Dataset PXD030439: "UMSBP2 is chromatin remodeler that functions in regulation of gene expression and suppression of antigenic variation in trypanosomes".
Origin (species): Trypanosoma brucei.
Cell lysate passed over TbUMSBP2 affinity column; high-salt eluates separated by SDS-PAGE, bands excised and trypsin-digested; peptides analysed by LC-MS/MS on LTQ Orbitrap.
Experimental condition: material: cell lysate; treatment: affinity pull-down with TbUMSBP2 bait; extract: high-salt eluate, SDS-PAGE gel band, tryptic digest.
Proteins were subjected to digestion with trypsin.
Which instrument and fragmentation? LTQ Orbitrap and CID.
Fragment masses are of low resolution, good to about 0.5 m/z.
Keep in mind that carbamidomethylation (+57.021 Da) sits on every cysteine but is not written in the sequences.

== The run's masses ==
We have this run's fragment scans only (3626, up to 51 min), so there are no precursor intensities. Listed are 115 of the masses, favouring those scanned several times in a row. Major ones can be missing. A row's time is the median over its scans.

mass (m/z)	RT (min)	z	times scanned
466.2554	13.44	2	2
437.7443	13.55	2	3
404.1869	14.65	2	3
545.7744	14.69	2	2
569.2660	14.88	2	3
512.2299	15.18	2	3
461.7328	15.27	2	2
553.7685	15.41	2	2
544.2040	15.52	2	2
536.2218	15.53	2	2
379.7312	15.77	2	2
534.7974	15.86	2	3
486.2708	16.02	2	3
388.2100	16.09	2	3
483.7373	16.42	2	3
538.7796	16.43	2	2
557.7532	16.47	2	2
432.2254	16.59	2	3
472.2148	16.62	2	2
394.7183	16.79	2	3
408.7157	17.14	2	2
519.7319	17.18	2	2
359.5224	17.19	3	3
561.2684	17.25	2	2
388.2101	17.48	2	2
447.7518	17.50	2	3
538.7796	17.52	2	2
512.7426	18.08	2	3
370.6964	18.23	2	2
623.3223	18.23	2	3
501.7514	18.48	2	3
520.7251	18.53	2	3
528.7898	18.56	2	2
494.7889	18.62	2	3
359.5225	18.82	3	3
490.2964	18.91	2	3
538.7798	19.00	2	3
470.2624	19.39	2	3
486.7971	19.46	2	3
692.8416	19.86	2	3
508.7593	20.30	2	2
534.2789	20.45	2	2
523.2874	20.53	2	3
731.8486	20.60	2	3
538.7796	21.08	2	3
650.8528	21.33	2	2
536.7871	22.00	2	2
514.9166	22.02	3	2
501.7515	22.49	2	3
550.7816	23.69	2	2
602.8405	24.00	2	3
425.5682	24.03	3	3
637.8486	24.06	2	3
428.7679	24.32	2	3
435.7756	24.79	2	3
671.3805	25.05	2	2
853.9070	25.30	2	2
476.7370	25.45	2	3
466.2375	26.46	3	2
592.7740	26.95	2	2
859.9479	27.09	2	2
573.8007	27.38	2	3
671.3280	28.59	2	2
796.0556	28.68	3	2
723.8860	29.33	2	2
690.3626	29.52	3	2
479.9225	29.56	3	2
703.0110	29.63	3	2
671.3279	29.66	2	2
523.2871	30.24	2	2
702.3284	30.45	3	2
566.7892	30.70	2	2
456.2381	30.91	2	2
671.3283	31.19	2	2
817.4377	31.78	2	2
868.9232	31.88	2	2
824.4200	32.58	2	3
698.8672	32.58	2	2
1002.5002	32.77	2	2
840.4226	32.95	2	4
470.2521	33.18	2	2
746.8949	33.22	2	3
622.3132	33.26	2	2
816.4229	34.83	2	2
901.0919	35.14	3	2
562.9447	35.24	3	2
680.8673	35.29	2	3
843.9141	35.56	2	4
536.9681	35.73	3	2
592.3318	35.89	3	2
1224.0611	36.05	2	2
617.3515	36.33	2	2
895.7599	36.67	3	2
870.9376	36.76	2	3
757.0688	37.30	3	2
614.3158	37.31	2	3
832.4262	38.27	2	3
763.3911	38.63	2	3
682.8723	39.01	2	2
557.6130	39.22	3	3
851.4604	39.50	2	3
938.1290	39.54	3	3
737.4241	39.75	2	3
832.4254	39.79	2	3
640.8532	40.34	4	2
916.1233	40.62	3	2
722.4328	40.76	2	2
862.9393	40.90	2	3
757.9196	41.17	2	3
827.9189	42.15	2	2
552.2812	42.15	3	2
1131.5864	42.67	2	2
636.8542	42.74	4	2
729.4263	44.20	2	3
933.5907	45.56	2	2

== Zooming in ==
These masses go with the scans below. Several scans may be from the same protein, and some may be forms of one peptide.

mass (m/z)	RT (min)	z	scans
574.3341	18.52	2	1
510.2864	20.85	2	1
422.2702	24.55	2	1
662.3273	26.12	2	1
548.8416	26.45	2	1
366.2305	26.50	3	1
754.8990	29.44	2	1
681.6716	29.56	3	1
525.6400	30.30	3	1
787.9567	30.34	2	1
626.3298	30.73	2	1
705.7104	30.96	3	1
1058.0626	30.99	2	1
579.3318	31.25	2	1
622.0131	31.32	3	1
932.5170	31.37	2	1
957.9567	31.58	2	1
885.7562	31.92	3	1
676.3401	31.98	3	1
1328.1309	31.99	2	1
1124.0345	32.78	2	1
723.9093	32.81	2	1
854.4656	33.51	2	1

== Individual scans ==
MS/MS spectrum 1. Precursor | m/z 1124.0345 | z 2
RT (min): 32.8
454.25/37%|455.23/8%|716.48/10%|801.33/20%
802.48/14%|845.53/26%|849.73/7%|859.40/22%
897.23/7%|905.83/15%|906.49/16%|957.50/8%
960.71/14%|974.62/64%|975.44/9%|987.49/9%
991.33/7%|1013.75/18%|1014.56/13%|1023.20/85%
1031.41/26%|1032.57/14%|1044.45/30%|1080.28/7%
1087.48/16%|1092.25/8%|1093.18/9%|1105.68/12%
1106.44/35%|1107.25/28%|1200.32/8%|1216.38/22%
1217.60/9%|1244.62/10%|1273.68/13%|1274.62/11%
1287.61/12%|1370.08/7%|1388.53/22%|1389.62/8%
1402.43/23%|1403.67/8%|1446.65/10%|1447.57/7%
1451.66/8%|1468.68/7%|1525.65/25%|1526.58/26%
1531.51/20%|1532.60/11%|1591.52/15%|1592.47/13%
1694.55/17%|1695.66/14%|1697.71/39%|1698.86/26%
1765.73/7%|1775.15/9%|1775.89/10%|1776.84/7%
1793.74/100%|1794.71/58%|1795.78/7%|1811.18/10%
Annotated peaks:
y4	454.25
y6	716.48
y7	845.53
y9	1031.41
y11	1273.68
y12	1388.53
y13	1525.65
y15	1697.71
y15++	849.73
y16++	905.83
y17++	987.49
y18++	1023.20
y19++	1080.28
b8	859.40
b9	974.62
b10	1087.48
b11	1216.38
b12	1287.61
b13	1402.43
b14	1531.51
b15	1694.55
b16	1793.74
a16	1765.73
y4 iso1	455.23
b9 iso1	975.44
y9 iso1	1032.57
y11 iso1	1274.62
y12 iso1	1389.62
y13 iso1	1526.58
b14 iso1	1532.60
b15 iso1	1695.66
y15 iso1	1698.86
b16 iso1	1794.71
Best match: SDAYIGDHDLEADEYVPLPK (0.99)
Source protein: RuvB-like helicase (Tb04.2L9.390, Q581V4)

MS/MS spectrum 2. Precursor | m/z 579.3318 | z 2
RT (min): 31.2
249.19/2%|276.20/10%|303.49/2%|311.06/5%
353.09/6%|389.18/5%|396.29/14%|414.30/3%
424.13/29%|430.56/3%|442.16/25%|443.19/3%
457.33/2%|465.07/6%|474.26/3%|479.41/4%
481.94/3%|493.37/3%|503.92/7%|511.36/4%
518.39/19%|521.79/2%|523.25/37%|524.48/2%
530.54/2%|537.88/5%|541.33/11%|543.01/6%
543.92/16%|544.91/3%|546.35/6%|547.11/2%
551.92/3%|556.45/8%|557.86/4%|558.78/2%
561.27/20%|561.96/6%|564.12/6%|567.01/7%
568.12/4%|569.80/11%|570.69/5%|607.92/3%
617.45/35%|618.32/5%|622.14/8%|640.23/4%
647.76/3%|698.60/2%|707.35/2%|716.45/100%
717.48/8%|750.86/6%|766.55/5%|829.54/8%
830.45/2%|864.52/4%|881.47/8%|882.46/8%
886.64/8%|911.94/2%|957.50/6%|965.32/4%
Annotated peaks:
y2	276.20
y3	389.18
y4	518.39
y5	617.45
y6	716.45
y7	829.54
y8	886.64
b5	442.16
b6	541.33
b4-H2O	311.06
b5-H2O	424.13
b6-H2O	523.25
b9-H2O	864.52
b5 iso1	443.19
y5 iso1	618.32
y6 iso1	717.48
y7 iso1	830.45
Best match: EAAGIVVELTR (0.99)
Source protein: RuvB-like helicase (Tb04.2L9.390, Q581V4)

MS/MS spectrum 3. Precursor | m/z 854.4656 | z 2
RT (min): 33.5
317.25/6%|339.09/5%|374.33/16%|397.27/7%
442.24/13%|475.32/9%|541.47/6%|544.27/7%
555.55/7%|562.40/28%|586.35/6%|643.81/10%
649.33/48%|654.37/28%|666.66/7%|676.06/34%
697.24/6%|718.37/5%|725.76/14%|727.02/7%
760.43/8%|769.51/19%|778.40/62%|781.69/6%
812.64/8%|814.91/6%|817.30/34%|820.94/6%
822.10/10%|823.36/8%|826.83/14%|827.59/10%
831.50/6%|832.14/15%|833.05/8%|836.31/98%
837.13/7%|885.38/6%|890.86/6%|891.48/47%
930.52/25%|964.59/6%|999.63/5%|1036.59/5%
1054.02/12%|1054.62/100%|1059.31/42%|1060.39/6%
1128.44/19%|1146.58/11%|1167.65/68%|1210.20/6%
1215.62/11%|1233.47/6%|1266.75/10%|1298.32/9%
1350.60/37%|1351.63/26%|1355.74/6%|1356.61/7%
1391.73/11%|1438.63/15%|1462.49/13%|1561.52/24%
Annotated peaks:
y3	317.25
y4	374.33
y5	475.32
y6	562.40
y7	649.33
y8	778.40
y9	891.48
y10	1054.62
y11	1167.65
y12	1266.75
y14	1438.63
y15++	769.51
b5	442.24
b6	541.47
b7	654.37
b8	817.30
b9	930.52
b10	1059.31
b11	1146.58
b12	1233.47
b14	1391.73
b15	1462.49
y6-H2O	544.27
y10-H2O	1036.59
b11-H2O	1128.44
b12-H2O	1215.62
b10 iso1	1060.39
Best match: VAVGDVIYIESSTGAVK (0.99)
Source protein: RuvB-like helicase (Tb04.2L9.390, Q581V4)

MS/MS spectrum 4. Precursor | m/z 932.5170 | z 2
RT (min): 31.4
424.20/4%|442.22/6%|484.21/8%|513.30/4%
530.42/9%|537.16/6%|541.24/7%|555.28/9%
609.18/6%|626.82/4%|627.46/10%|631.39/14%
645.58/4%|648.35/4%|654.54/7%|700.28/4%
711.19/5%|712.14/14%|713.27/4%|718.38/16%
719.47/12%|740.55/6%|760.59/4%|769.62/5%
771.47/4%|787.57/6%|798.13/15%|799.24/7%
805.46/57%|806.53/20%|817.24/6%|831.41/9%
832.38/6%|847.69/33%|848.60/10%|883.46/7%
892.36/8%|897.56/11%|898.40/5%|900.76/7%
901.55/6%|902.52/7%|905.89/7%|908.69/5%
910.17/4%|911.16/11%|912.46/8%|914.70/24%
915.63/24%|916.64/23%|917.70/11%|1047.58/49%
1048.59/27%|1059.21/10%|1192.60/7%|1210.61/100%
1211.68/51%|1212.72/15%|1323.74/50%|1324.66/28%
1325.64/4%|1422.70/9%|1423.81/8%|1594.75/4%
Against scan 3, this peptide measures about 156.10 Da heavier. Recurring here: that scan's b5 and b6. Shifted by that mass: scan 3's y4 to 530.42 (y5 here), y5 to 631.39 (y6 here), y6 to 718.38 (y7 here), y7 to 805.46 (y8 here), y9 to 1047.58 (y10 here).
Annotated peaks:
y5	530.42
y6	631.39
y7	718.38
y8	805.46
y10	1047.58
y11	1210.61
y12	1323.74
y13	1422.70
y13++	712.14
y14++	769.62
y15	1594.75
y15++	798.13
y16++	847.69
b5	442.22
b6	541.24
y8-H2O	787.57
y11-H2O	1192.60
b5-H2O	424.20
b9-H2O	912.46
a9	902.52
y8 iso1	806.53
y10 iso1	1048.59
y11 iso1	1211.68
y12 iso1	1324.66
y13 iso1	1423.81
Best match: VAVGDVIYIESSTGAVKR (0.99)
Source protein: RuvB-like helicase (Tb04.2L9.390, Q581V4)

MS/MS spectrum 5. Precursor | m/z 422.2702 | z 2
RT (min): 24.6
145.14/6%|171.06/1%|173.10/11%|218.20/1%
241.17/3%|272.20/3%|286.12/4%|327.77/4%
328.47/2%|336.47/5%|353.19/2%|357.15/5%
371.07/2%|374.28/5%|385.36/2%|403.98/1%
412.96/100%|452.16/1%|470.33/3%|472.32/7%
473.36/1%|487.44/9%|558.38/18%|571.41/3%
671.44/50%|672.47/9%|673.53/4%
Annotated peaks:
y2	218.20
y4	374.28
y5	487.44
y6	558.38
y7	671.44
y7++	336.47
b2	173.10
b3	286.12
a2	145.14
precursor-H2O++	412.96
y7 iso1	672.47
Best match: TALALGVAK (0.99)
Source protein: RuvB-like helicase (Tb04.2L9.390, Q581V4)

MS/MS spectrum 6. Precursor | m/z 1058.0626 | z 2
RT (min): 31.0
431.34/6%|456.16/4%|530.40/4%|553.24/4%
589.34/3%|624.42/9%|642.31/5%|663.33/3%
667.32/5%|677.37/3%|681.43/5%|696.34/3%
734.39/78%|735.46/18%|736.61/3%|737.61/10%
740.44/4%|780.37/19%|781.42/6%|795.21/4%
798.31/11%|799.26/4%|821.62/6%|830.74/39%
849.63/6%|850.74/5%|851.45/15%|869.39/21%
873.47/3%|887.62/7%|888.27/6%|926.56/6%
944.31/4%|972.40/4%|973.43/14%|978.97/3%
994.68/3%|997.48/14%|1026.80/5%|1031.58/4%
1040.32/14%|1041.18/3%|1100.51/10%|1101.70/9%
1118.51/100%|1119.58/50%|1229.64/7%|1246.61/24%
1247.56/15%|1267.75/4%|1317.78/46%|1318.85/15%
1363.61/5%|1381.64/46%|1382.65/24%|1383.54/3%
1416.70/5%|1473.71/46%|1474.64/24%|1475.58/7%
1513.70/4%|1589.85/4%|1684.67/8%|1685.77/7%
Annotated peaks:
y4	431.34
y5	530.40
y6	677.37
y7	734.39
y11	1118.51
y12	1246.61
y13	1317.78
y14	1416.70
y15	1473.71
y15++	737.61
y17++	830.74
y20++	973.43
b5	456.16
b7	642.31
b9	798.31
b10	869.39
b11	997.48
b15	1381.64
b18	1684.67
y11-H2O	1100.51
y12-NH3	1229.64
b9-H2O	780.37
b10-H2O	851.45
b15-H2O	1363.61
y7 iso1	735.46
b9-H2O iso1	781.42
b9 iso1	799.26
y11-H2O iso1	1101.70
y11 iso1	1119.58
y12 iso1	1247.56
y13 iso1	1318.85
b15 iso1	1382.65
y15 iso1	1474.64
b18 iso1	1685.77
Best match: GLGLDADGVAKPTADGFVGQVK (0.99)
Source protein: RuvB-like helicase (Tb04.2L9.390, Q581V4)

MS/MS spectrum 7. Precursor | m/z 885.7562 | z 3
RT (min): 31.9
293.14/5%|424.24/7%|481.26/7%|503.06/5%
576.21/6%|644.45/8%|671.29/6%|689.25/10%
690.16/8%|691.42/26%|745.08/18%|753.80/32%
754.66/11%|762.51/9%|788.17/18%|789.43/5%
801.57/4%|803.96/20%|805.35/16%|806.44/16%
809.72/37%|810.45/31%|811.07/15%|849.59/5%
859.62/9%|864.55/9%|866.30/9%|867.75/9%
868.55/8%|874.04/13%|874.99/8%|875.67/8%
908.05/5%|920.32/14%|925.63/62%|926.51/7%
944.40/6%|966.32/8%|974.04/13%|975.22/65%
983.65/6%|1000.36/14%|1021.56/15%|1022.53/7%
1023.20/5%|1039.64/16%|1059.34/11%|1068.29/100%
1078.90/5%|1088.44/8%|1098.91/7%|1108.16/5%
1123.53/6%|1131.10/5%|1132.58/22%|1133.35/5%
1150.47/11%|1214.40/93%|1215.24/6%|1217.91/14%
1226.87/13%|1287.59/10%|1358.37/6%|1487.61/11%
Annotated peaks:
y4	424.24
y5	481.26
y7	691.42
y8	805.35
y9	920.32
y10	1021.56
y11	1150.47
y15++	810.45
y17++	925.63
y18++	975.22
y19++	1039.64
y20++	1068.29
y22++	1214.40
b19++	1088.44
b22++	1226.87
y15-H2O++	801.57
y21-H2O++	1123.53
b11-H2O	1287.59
b13-H2O	1487.61
b15-H2O++	859.62
b17-H2O++	974.04
b19-H2O++	1078.90
b6-H2O or b12++	689.25
y14++ or b13++	753.80
y21++ or y11-H2O	1132.58
y10 iso1	1022.53
Best match: EVYEGEVTELRAEETDNPLGGYGK (0.99)
Source protein: RuvB-like helicase (Tb04.2L9.390, Q581V4)

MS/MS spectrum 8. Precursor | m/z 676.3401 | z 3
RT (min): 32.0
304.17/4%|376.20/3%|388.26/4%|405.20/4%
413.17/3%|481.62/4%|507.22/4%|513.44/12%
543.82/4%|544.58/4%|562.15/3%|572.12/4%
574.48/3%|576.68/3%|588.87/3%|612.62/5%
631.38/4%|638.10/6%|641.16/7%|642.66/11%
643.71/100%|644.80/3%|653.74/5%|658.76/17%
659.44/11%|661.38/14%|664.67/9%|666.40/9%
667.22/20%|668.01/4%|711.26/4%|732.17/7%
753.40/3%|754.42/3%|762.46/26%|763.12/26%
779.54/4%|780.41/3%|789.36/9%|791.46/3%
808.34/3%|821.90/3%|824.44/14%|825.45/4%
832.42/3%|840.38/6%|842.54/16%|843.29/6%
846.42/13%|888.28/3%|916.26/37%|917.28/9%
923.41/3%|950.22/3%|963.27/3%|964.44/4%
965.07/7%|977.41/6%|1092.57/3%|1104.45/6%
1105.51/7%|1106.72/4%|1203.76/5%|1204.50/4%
Annotated peaks:
y5	574.48
y6	661.38
y7	824.44
y8	923.41
y14++	762.46
y15++	842.54
y16++	916.26
y17++	964.44
y17+++	643.71
b6	732.17
b8	888.28
b10	1104.45
b14++	763.12
y7 iso1	825.45
Best match: VPFCPMVGSEVYSAEVKK (0.99)
Source protein: RuvB-like helicase (Tb04.2L9.390, Q581V4)

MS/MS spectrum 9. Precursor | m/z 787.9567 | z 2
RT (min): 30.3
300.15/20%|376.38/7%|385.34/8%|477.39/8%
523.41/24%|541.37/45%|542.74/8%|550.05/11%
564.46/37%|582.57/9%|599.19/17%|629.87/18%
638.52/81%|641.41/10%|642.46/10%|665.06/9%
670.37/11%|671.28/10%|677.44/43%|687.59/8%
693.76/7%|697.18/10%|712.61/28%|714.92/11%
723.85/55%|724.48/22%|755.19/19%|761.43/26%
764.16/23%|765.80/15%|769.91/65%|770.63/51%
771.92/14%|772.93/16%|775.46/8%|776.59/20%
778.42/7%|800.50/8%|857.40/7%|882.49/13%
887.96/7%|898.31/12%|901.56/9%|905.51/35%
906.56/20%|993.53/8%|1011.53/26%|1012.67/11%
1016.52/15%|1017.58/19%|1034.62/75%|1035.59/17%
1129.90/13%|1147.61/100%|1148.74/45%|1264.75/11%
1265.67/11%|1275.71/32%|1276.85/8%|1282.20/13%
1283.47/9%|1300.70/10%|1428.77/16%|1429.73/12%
Annotated peaks:
y3	376.38
y4	477.39
y5	564.46
y6	677.44
y7	776.59
y8	905.51
y9	1034.62
y10	1147.61
y11	1275.71
y11++	638.52
y13++	723.85
b3	300.15
b5	541.37
b6	670.37
b9	1011.53
b10++	550.05
b12	1300.70
b13	1428.77
y9-NH3	1017.58
b5-H2O	523.41
b9-H2O	993.53
y8 iso1	906.56
b9 iso1	1012.67
y9 iso1	1035.59
y10 iso1	1148.74
y11 iso1	1276.85
b13 iso1	1429.73
Best match: [+42.0106]-SGIKIEEVISTTKK (0.99)
Source protein: RuvB-like helicase (Tb04.2L9.390, Q581V4)

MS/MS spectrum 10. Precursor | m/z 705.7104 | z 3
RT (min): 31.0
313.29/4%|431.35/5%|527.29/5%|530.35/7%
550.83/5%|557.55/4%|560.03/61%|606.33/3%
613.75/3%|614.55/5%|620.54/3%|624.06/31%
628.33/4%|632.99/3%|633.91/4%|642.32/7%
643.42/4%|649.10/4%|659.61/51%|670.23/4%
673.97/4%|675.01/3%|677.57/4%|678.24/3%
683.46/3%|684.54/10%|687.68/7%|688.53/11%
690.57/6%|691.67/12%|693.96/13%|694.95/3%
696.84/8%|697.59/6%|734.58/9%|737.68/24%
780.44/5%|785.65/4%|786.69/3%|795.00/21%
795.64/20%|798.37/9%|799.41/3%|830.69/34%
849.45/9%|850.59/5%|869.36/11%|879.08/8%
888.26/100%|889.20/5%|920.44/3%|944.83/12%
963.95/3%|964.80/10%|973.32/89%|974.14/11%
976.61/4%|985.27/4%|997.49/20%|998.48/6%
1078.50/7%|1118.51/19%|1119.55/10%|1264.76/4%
The same neutral mass as scan 6, at another charge and at about the same time. The peaks in common include scan 6's b11, y4, y5, y7, y11, y15++, y17++ and y20++.
Annotated peaks:
y4	431.35
y5	530.35
y7	734.58
y8	849.45
y9	920.44
y11	1118.51
y11++	560.03
y12++	624.06
y13++	659.61
y15++	737.68
y16++	795.00
y17++	830.69
y18++	888.26
y19++	944.83
y20++	973.32
b6	527.29
b7	642.32
b9	798.37
b10	869.36
b11	997.49
b14++	633.91
b15++	691.67
y18-H2O++	879.08
b9-H2O	780.44
b7 iso1	643.42
b9 iso1	799.41
y8 iso1	850.59
b11 iso1	998.48
y11 iso1	1119.55
Best match: GLGLDADGVAKPTADGFVGQVK (0.99)
Source protein: RuvB-like helicase (Tb04.2L9.390, Q581V4)

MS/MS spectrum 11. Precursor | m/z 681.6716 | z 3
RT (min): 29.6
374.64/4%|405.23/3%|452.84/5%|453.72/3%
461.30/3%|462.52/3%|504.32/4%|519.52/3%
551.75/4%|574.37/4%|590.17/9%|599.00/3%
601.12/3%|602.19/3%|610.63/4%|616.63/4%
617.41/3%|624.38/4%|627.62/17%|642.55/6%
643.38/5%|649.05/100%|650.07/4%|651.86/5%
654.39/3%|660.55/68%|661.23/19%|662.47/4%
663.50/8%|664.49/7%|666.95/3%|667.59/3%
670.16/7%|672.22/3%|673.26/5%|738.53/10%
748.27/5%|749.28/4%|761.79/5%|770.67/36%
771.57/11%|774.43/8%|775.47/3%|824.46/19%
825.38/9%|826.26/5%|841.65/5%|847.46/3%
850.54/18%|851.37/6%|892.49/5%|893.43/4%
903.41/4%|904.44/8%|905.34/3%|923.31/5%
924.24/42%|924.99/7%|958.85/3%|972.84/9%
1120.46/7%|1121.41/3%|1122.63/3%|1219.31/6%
Against scan 8, this peptide measures about 15.99 Da heavier. Shared peaks include that scan's y5, y6 and y7. Shifted by that mass, divided by the ion's charge: that scan's b6 to 748.27, b8 to 904.44, b10 to 1120.46, y14++ to 770.67, y15++ to 850.54.
Annotated peaks:
y5	574.37
y6	661.23
y7	824.46
y11++	599.00
y14++	770.67
y15++	850.54
y16++	924.24
y17++	972.84
b4	504.32
b6	748.27
b7	847.46
b8	904.44
b10	1120.46
y11-H2O++ or y11-NH3++	590.17
y7 iso1	825.38
b8 iso1	905.34
b10 iso1	1121.41
Best match: VPFCPM[+15.9949]VGSEVYSAEVKK (0.99)
Source protein: RuvB-like helicase (Tb04.2L9.390, Q581V4)

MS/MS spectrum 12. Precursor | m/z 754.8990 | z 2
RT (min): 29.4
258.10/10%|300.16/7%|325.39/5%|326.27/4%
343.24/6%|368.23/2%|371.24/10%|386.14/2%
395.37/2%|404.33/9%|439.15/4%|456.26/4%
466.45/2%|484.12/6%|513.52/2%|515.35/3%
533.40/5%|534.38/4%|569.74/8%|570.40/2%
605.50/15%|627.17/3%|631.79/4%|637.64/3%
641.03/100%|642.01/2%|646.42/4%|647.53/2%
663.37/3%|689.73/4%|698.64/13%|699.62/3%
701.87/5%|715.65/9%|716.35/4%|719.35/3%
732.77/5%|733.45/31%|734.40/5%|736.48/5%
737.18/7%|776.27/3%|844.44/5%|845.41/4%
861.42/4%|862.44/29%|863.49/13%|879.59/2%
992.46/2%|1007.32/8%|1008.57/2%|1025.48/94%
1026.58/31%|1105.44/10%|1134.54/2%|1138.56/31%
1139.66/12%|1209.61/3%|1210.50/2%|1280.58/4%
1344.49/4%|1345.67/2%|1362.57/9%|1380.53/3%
Annotated peaks:
y3	404.33
y4	533.40
y5	646.42
y6	733.45
y7	862.44
y8	1025.48
y9	1138.56
y9++	569.74
y10	1209.61
y10++	605.50
y11	1280.58
y11++	641.03
y12++	698.64
b3	300.16
b4	371.24
b5	484.12
b7	776.27
b10	1105.44
b12	1362.57
y2-H2O	258.10
y3-H2O	386.14
y4-H2O	515.35
y6-NH3	716.35
y7-H2O	844.44
y8-NH3	1008.57
b5-H2O	466.45
a4	343.24
a5	456.26
y6 iso1	734.40
y8 iso1	1026.58
y9 iso1	1139.66
y10 iso1	1210.50
Best match: LDAAIYESLEKEK (0.99)
Source protein: RuvB-like helicase (Tb04.2L9.390, Q581V4)

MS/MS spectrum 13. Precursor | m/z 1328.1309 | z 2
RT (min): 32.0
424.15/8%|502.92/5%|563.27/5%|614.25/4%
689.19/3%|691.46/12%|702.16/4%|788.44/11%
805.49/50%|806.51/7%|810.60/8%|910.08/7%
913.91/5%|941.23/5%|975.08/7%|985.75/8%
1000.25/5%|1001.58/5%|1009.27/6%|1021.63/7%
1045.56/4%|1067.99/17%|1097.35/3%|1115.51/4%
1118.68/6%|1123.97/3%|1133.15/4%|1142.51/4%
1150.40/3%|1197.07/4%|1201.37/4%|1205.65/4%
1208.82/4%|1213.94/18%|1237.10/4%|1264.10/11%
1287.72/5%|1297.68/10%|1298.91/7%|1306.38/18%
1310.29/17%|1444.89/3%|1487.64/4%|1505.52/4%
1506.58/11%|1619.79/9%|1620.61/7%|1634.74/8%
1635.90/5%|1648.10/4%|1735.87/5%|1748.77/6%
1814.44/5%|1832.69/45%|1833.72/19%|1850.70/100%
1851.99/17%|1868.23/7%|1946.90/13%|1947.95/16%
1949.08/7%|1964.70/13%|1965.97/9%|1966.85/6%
Same neutral mass as scan 7, at another charge and at about the same time. Shared peaks include scan 7's y7, y8, y10, y11, y15++, y18++, y20++ and y22++.
Annotated peaks:
y4	424.15
y7	691.46
y8	805.49
y10	1021.63
y11	1150.40
y14	1506.58
y15	1619.79
y15++	810.60
y16	1748.77
y18++	975.08
y20++	1067.99
y22++	1213.94
b13	1505.52
b14	1634.74
b15	1735.87
b16	1850.70
b17	1964.70
b6-H2O	689.19
b11-H2O	1287.72
b13-H2O	1487.64
b16-H2O	1832.69
b17-H2O	1946.90
b7-H2O or y8-NH3	788.44
y15 iso1	1620.61
b14 iso1	1635.90
b16-H2O iso1	1833.72
b17-H2O iso1	1947.95
Best match: EVYEGEVTELRAEETDNPLGGYGK (0.99)
Source protein: RuvB-like helicase (Tb04.2L9.390, Q581V4)

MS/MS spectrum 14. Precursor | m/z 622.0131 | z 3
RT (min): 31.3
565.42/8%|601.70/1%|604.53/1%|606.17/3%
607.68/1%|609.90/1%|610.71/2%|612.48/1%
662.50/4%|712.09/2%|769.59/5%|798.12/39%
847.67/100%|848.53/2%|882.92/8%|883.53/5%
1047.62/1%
Same neutral mass as scan 4, at another charge and at about the same time. Recurring here: that scan's y10, y13++, y14++, y15++ and y16++.
Annotated peaks:
y10	1047.62
y11++	606.17
y12++	662.50
y13++	712.09
y14++	769.59
y15++	798.12
y16++	847.67
y17++	882.92
Best match: VAVGDVIYIESSTGAVKR (0.90)
Source protein: RuvB-like helicase (Tb04.2L9.390, Q581V4)

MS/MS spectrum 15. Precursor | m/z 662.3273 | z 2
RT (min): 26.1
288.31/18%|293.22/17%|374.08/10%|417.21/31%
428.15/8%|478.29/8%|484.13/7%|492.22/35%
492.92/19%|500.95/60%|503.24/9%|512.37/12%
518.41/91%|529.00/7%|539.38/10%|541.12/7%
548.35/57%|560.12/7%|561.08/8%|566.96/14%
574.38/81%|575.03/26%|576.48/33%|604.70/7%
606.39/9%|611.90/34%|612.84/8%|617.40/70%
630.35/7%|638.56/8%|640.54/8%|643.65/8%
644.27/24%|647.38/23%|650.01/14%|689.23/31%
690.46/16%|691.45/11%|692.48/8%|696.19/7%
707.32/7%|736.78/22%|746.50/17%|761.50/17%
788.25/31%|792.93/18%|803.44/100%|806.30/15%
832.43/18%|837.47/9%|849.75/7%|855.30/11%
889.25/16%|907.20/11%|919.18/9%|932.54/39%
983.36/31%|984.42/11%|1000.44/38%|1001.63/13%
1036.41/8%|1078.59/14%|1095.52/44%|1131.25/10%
Relative to scan 13, the neutral mass is about 1331.61 Da lighter. Moved by the same mass, divided by the ion's charge: that scan's y15 to 288.31 (y2 here), y16 to 417.21 (y3 here), y22++ to 548.35 (y9++ here).
Annotated peaks:
y2	288.31
y3	417.21
y4	518.41
y5	617.40
y6	746.50
y7	803.44
y8	932.54
y9	1095.52
y9++	548.35
b6	707.32
b7	806.30
b9	1036.41
y9-NH3	1078.59
b4-H2O	503.24
y6++ or b3-H2O	374.08
Best match: EVYEGEVTELR (0.99)
Source protein: RuvB-like helicase (Tb04.2L9.390, Q581V4)

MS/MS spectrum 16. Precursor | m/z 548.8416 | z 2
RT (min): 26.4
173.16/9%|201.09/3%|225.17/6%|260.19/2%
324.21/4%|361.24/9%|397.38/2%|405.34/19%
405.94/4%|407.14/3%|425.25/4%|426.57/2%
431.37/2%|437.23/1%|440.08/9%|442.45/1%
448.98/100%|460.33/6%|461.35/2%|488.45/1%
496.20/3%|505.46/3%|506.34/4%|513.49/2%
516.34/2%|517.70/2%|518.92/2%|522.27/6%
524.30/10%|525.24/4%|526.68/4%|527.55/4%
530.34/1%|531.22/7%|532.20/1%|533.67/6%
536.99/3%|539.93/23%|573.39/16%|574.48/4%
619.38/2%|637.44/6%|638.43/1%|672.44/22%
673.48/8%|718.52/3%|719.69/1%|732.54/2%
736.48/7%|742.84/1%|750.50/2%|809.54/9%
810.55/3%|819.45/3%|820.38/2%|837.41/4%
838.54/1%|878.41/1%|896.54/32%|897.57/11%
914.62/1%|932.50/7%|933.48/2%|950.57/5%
Annotated peaks:
y3	361.24
y4	460.33
y5	573.39
y6	672.44
y7	809.54
y7++	405.34
y8	896.54
y8++	448.98
y9++	505.46
b2	201.09
b4	425.25
b5	524.30
b6	637.44
b7	736.48
b8	837.41
b9	950.57
y8-H2O++	440.08
b5-H2O	506.34
b6-H2O	619.38
b7-H2O	718.52
b8-H2O	819.45
b9-H2O	932.50
a2	173.16
precursor-H2O++	539.93
y4 iso1	461.35
b5 iso1	525.24
y5 iso1	574.48
b6 iso1	638.43
y6 iso1	673.48
b7-H2O iso1	719.69
y7 iso1	810.55
b8-H2O iso1	820.38
b8 iso1	838.54
y8 iso1	897.57
b9-H2O iso1	933.48
Best match: SISHVIVTLK (0.99)
Source protein: RuvB-like helicase (Tb04.2L9.390, Q581V4)

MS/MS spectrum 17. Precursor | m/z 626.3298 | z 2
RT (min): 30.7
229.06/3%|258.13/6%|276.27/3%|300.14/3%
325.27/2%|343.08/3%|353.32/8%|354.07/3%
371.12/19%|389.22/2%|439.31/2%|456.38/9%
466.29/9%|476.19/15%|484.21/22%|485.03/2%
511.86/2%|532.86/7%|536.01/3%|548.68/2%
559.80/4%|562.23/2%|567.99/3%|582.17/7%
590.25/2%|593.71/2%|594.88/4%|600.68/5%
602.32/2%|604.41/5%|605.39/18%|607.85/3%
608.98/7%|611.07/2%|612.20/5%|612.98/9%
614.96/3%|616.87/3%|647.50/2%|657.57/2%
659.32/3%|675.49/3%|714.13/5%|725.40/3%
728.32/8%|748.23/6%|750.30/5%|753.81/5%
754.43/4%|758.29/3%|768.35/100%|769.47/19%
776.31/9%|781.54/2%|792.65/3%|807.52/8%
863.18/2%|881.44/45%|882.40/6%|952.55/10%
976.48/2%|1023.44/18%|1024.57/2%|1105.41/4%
Relative to scan 12, this peptide measures about 257.14 Da lighter. Recurring here: scan 12's b3, b4, b5, b7 and b10. Shifted by that mass: scan 12's y5 to 389.22 (y3 here), y6 to 476.19 (y4 here), y7 to 605.39 (y5 here), y8 to 768.35 (y6 here), y9 to 881.44 (y7 here).
Annotated peaks:
y3	389.22
y4	476.19
y5	605.39
y6	768.35
y7	881.44
y8	952.55
y9	1023.44
b2	229.06
b3	300.14
b4	371.12
b5	484.21
b7	776.31
b9	976.48
b10	1105.41
y2-H2O	258.13
y6-H2O	750.30
b5-H2O	466.29
b7-H2O	758.29
a4	343.08
b5 iso1	485.03
y6 iso1	769.47
y7 iso1	882.40
y9 iso1	1024.57
Best match: LDAAIYESLEK (0.99)
Source protein: RuvB-like helicase (Tb04.2L9.390, Q581V4)

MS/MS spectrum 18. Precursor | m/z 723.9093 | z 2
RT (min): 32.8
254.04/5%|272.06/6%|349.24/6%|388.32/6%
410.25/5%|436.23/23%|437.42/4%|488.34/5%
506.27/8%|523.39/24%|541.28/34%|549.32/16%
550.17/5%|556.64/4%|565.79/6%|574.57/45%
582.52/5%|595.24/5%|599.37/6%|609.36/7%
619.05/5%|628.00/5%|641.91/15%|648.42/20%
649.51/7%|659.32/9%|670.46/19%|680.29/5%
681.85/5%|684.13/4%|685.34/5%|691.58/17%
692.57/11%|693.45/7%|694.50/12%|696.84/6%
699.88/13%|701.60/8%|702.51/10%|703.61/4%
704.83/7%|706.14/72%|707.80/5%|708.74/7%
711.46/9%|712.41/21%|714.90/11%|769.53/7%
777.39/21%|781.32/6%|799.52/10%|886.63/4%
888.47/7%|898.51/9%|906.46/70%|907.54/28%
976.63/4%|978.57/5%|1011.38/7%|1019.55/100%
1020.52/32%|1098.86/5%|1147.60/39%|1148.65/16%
Against scan 9, this peptide measures about 128.09 Da lighter. Recurring here: scan 9's b5 and b6. Moved by the same mass: scan 9's y4 to 349.24 (y3 here), y5 to 436.23 (y4 here), y6 to 549.32 (y5 here), y7 to 648.42 (y6 here), y8 to 777.39 (y7 here).
Annotated peaks:
y3	349.24
y4	436.23
y5	549.32
y6	648.42
y7	777.39
y8	906.46
y9	1019.55
y10	1147.60
y10++	574.57
y12++	659.32
b5	541.28
b6	670.46
b7	799.52
b8	898.51
y8-H2O	888.47
b4-H2O	410.25
b5-H2O	523.39
b7-H2O	781.32
a3	272.06
precursor-H2O++	714.90
y4 iso1	437.42
y5 iso1	550.17
y6 iso1	649.51
y8 iso1	907.54
y9 iso1	1020.52
y10 iso1	1148.65
Best match: [+42.0106]-SGIKIEEVISTTK (0.99)
Source protein: RuvB-like helicase (Tb04.2L9.390, Q581V4)

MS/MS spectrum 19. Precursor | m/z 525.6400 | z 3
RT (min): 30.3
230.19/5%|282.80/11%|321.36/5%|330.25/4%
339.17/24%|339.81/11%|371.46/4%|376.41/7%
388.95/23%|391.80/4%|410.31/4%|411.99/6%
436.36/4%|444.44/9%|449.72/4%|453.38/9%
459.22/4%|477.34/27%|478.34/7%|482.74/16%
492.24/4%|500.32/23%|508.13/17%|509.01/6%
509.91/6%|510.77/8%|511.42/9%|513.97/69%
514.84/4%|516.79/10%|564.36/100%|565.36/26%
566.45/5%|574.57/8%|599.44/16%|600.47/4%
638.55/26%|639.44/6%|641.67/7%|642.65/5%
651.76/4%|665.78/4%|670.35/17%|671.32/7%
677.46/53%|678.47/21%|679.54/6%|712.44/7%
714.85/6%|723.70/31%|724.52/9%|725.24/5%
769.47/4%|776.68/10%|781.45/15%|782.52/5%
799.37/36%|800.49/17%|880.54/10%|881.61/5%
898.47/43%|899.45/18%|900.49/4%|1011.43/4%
Same neutral mass as scan 9, in a different charge state and at about the same time. The peaks in common include scan 9's b6, y3, y4, y5, y6, y11++ and y13++.
Annotated peaks:
y3	376.41
y4	477.34
y5	564.36
y5++	282.80
y6	677.46
y7++	388.95
y8++	453.38
y10++	574.57
y11++	638.55
y13++	723.70
y13+++	482.74
b6	670.35
b7	799.37
b8	898.47
b8++	449.72
y8-H2O++	444.44
b4-H2O	410.31
b7-H2O	781.45
b8-H2O	880.54
y4 iso1	478.34
y5 iso1	565.36
b6 iso1	671.32
y6 iso1	678.47
b7-H2O iso1	782.52
b7 iso1	800.49
b8-H2O iso1	881.61
b8 iso1	899.45
Best match: [+42.0106]-SGIKIEEVISTTKK (0.99)
Source protein: RuvB-like helicase (Tb04.2L9.390, Q581V4)

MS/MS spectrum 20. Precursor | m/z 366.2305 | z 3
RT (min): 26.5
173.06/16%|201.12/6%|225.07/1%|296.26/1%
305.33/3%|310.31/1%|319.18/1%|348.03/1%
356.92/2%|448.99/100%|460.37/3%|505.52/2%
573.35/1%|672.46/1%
The same neutral mass as scan 16, at another charge and at about the same time. Recurring here: that scan's b2, y4, y5, y6, y8++ and y9++.
Annotated peaks:
y4	460.37
y5	573.35
y6	672.46
y8++	448.99
y9++	505.52
b2	201.12
a2	173.06
Best match: SISHVIVTLK (0.99)
Source protein: RuvB-like helicase (Tb04.2L9.390, Q581V4)

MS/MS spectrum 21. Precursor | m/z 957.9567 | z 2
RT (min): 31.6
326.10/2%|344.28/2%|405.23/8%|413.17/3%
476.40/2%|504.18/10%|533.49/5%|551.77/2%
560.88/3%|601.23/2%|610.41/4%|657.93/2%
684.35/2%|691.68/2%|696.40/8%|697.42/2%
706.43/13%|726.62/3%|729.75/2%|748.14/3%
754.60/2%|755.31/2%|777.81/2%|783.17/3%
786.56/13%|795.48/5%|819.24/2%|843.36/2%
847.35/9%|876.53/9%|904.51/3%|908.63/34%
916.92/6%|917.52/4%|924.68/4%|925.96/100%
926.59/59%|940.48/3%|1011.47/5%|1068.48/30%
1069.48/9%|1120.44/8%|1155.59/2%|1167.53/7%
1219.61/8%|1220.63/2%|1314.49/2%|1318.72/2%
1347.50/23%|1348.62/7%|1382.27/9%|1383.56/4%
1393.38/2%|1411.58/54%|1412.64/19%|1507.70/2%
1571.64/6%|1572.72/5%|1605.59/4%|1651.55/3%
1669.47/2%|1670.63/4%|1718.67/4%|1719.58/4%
Compared with scan 11, the neutral mass is about 128.09 Da lighter. Recurring here: scan 11's b4, b6, b7, b8 and b10. Shifted by that mass, divided by the ion's charge: scan 11's y7 to 696.40 (y6 here), y14++ to 706.43 (y13++ here), y15++ to 786.56 (y14++ here), y17++ to 908.63 (y16++ here).
Annotated peaks:
y6	696.40
y7	795.48
y9	1011.47
y10	1068.48
y11	1167.53
y13	1411.58
y13++	706.43
y14	1571.64
y14++	786.56
y15	1718.67
y16++	908.63
b4	504.18
b5	601.23
b6	748.14
b7	847.35
b8	904.51
b10	1120.44
b11	1219.61
b3-H2O	326.10
b15-H2O	1651.55
y6 iso1	697.42
y10 iso1	1069.48
b11 iso1	1220.63
y13 iso1	1412.64
y14 iso1	1572.72
y15 iso1	1719.58
Best match: VPFCPM[+15.9949]VGSEVYSAEVK (0.99)
Source protein: RuvB-like helicase (Tb04.2L9.390, Q581V4)

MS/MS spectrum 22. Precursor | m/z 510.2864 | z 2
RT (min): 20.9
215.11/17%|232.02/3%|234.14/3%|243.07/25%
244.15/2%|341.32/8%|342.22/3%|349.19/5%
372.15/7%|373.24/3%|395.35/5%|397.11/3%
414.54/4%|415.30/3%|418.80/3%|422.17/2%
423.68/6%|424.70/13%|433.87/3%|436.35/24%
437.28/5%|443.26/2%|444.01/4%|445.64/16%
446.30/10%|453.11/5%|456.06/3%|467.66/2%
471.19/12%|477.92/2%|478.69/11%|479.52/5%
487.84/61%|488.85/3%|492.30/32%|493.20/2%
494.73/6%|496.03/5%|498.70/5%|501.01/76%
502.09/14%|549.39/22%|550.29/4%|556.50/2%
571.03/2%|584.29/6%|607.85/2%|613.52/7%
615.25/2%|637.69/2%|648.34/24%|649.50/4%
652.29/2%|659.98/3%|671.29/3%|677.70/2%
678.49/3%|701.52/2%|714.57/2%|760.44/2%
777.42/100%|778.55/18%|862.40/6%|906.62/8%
Compared with scan 18, the neutral mass is about 427.25 Da lighter. Recurring here: scan 18's y3, y4, y5, y6 and y7. Moved by the same mass: that scan's b6 to 243.07 (b2 here), b7 to 372.15 (b3 here), b8 to 471.19 (b4 here).
Annotated peaks:
y3	349.19
y4	436.35
y5	549.39
y6	648.34
y7	777.42
b2	243.07
b3	372.15
b4	471.19
b5	584.29
b6	671.29
a2	215.11
a4	443.26
precursor-H2O++	501.01
y4 iso1	437.28
y5 iso1	550.29
y6 iso1	649.50
y7 iso1	778.55
Best match: IEEVISTTK (0.99)
Source protein: RuvB-like helicase (Tb04.2L9.390, Q581V4)

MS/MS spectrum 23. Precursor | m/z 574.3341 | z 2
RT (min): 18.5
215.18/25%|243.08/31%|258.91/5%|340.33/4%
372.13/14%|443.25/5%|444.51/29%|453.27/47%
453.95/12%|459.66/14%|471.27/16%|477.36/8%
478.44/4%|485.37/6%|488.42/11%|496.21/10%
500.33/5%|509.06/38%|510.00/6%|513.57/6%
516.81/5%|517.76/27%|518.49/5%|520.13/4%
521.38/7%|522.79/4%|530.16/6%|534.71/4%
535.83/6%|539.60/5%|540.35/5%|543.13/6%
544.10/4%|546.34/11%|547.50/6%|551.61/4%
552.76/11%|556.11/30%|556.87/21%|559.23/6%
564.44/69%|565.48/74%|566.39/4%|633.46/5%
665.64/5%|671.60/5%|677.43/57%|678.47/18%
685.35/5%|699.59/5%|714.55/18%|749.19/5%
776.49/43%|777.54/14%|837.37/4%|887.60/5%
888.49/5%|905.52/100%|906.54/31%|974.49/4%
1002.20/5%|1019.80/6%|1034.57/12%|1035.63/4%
Against scan 22, the neutral mass is about 128.10 Da heavier. Recurring here: that scan's b2, b3 and b4. Shifted by that mass: that scan's y3 to 477.36 (y4 here), y4 to 564.44 (y5 here), y5 to 677.43 (y6 here), y6 to 776.49 (y7 here), y7 to 905.52 (y8 here).
Annotated peaks:
y4	477.36
y5	564.44
y6	677.43
y7	776.49
y8	905.52
y9	1034.57
y9++	517.76
b2	243.08
b3	372.13
b4	471.27
y5-H2O	546.34
y8-H2O	887.60
y8-NH3	888.49
y8-H2O++	444.51
a2	215.18
a4	443.25
b4-H2O or y8++	453.27
precursor-H2O++	565.48
y6 iso1	678.47
y7 iso1	777.54
y8 iso1	906.54
y9 iso1	1035.63
Best match: IEEVISTTKK (0.99)
Source protein: RuvB-like helicase (Tb04.2L9.390, Q581V4)

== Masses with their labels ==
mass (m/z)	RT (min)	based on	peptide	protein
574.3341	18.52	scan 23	IEEVISTTKK	Tb04.2L9.390
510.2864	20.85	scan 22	IEEVISTTK	Tb04.2L9.390
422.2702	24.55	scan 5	TALALGVAK	Tb04.2L9.390
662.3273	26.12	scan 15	EVYEGEVTELR	Tb04.2L9.390
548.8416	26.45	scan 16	SISHVIVTLK	Tb04.2L9.390
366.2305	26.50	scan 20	SISHVIVTLK	Tb04.2L9.390
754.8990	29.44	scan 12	LDAAIYESLEKEK	Tb04.2L9.390
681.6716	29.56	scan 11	VPFCPM[+15.9949]VGSEVYSAEVKK	Tb04.2L9.390
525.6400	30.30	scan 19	[+42.0106]-SGIKIEEVISTTKK	Tb04.2L9.390
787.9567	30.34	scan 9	[+42.0106]-SGIKIEEVISTTKK	Tb04.2L9.390
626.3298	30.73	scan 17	LDAAIYESLEK	Tb04.2L9.390
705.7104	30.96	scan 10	GLGLDADGVAKPTADGFVGQVK	Tb04.2L9.390
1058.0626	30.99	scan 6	GLGLDADGVAKPTADGFVGQVK	Tb04.2L9.390
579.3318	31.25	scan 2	EAAGIVVELTR	Tb04.2L9.390
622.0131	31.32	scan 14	VAVGDVIYIESSTGAVKR	Tb04.2L9.390
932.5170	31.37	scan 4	VAVGDVIYIESSTGAVKR	Tb04.2L9.390
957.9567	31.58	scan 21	VPFCPM[+15.9949]VGSEVYSAEVK	Tb04.2L9.390
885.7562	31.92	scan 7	EVYEGEVTELRAEETDNPLGGYGK	Tb04.2L9.390
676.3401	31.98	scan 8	VPFCPMVGSEVYSAEVKK	Tb04.2L9.390
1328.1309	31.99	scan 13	EVYEGEVTELRAEETDNPLGGYGK	Tb04.2L9.390
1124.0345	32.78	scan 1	SDAYIGDHDLEADEYVPLPK	Tb04.2L9.390
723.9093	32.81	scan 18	[+42.0106]-SGIKIEEVISTTK	Tb04.2L9.390
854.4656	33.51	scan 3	VAVGDVIYIESSTGAVK	Tb04.2L9.390

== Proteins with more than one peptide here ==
- Scans 1, 2, 3, 4, 5, 6, 7, 8, 9, 10, 11, 12, 13, 14, 15, 16, 17, 18, 19, 20, 21, 22 and 23: 17 peptides of RuvB-like helicase (Tb04.2L9.390, Q581V4). These scans cover residues 2-15, 26-47, 50-60, 80-88, 94-111, 132-165, 175-205 and 209-228 of its 459 residues.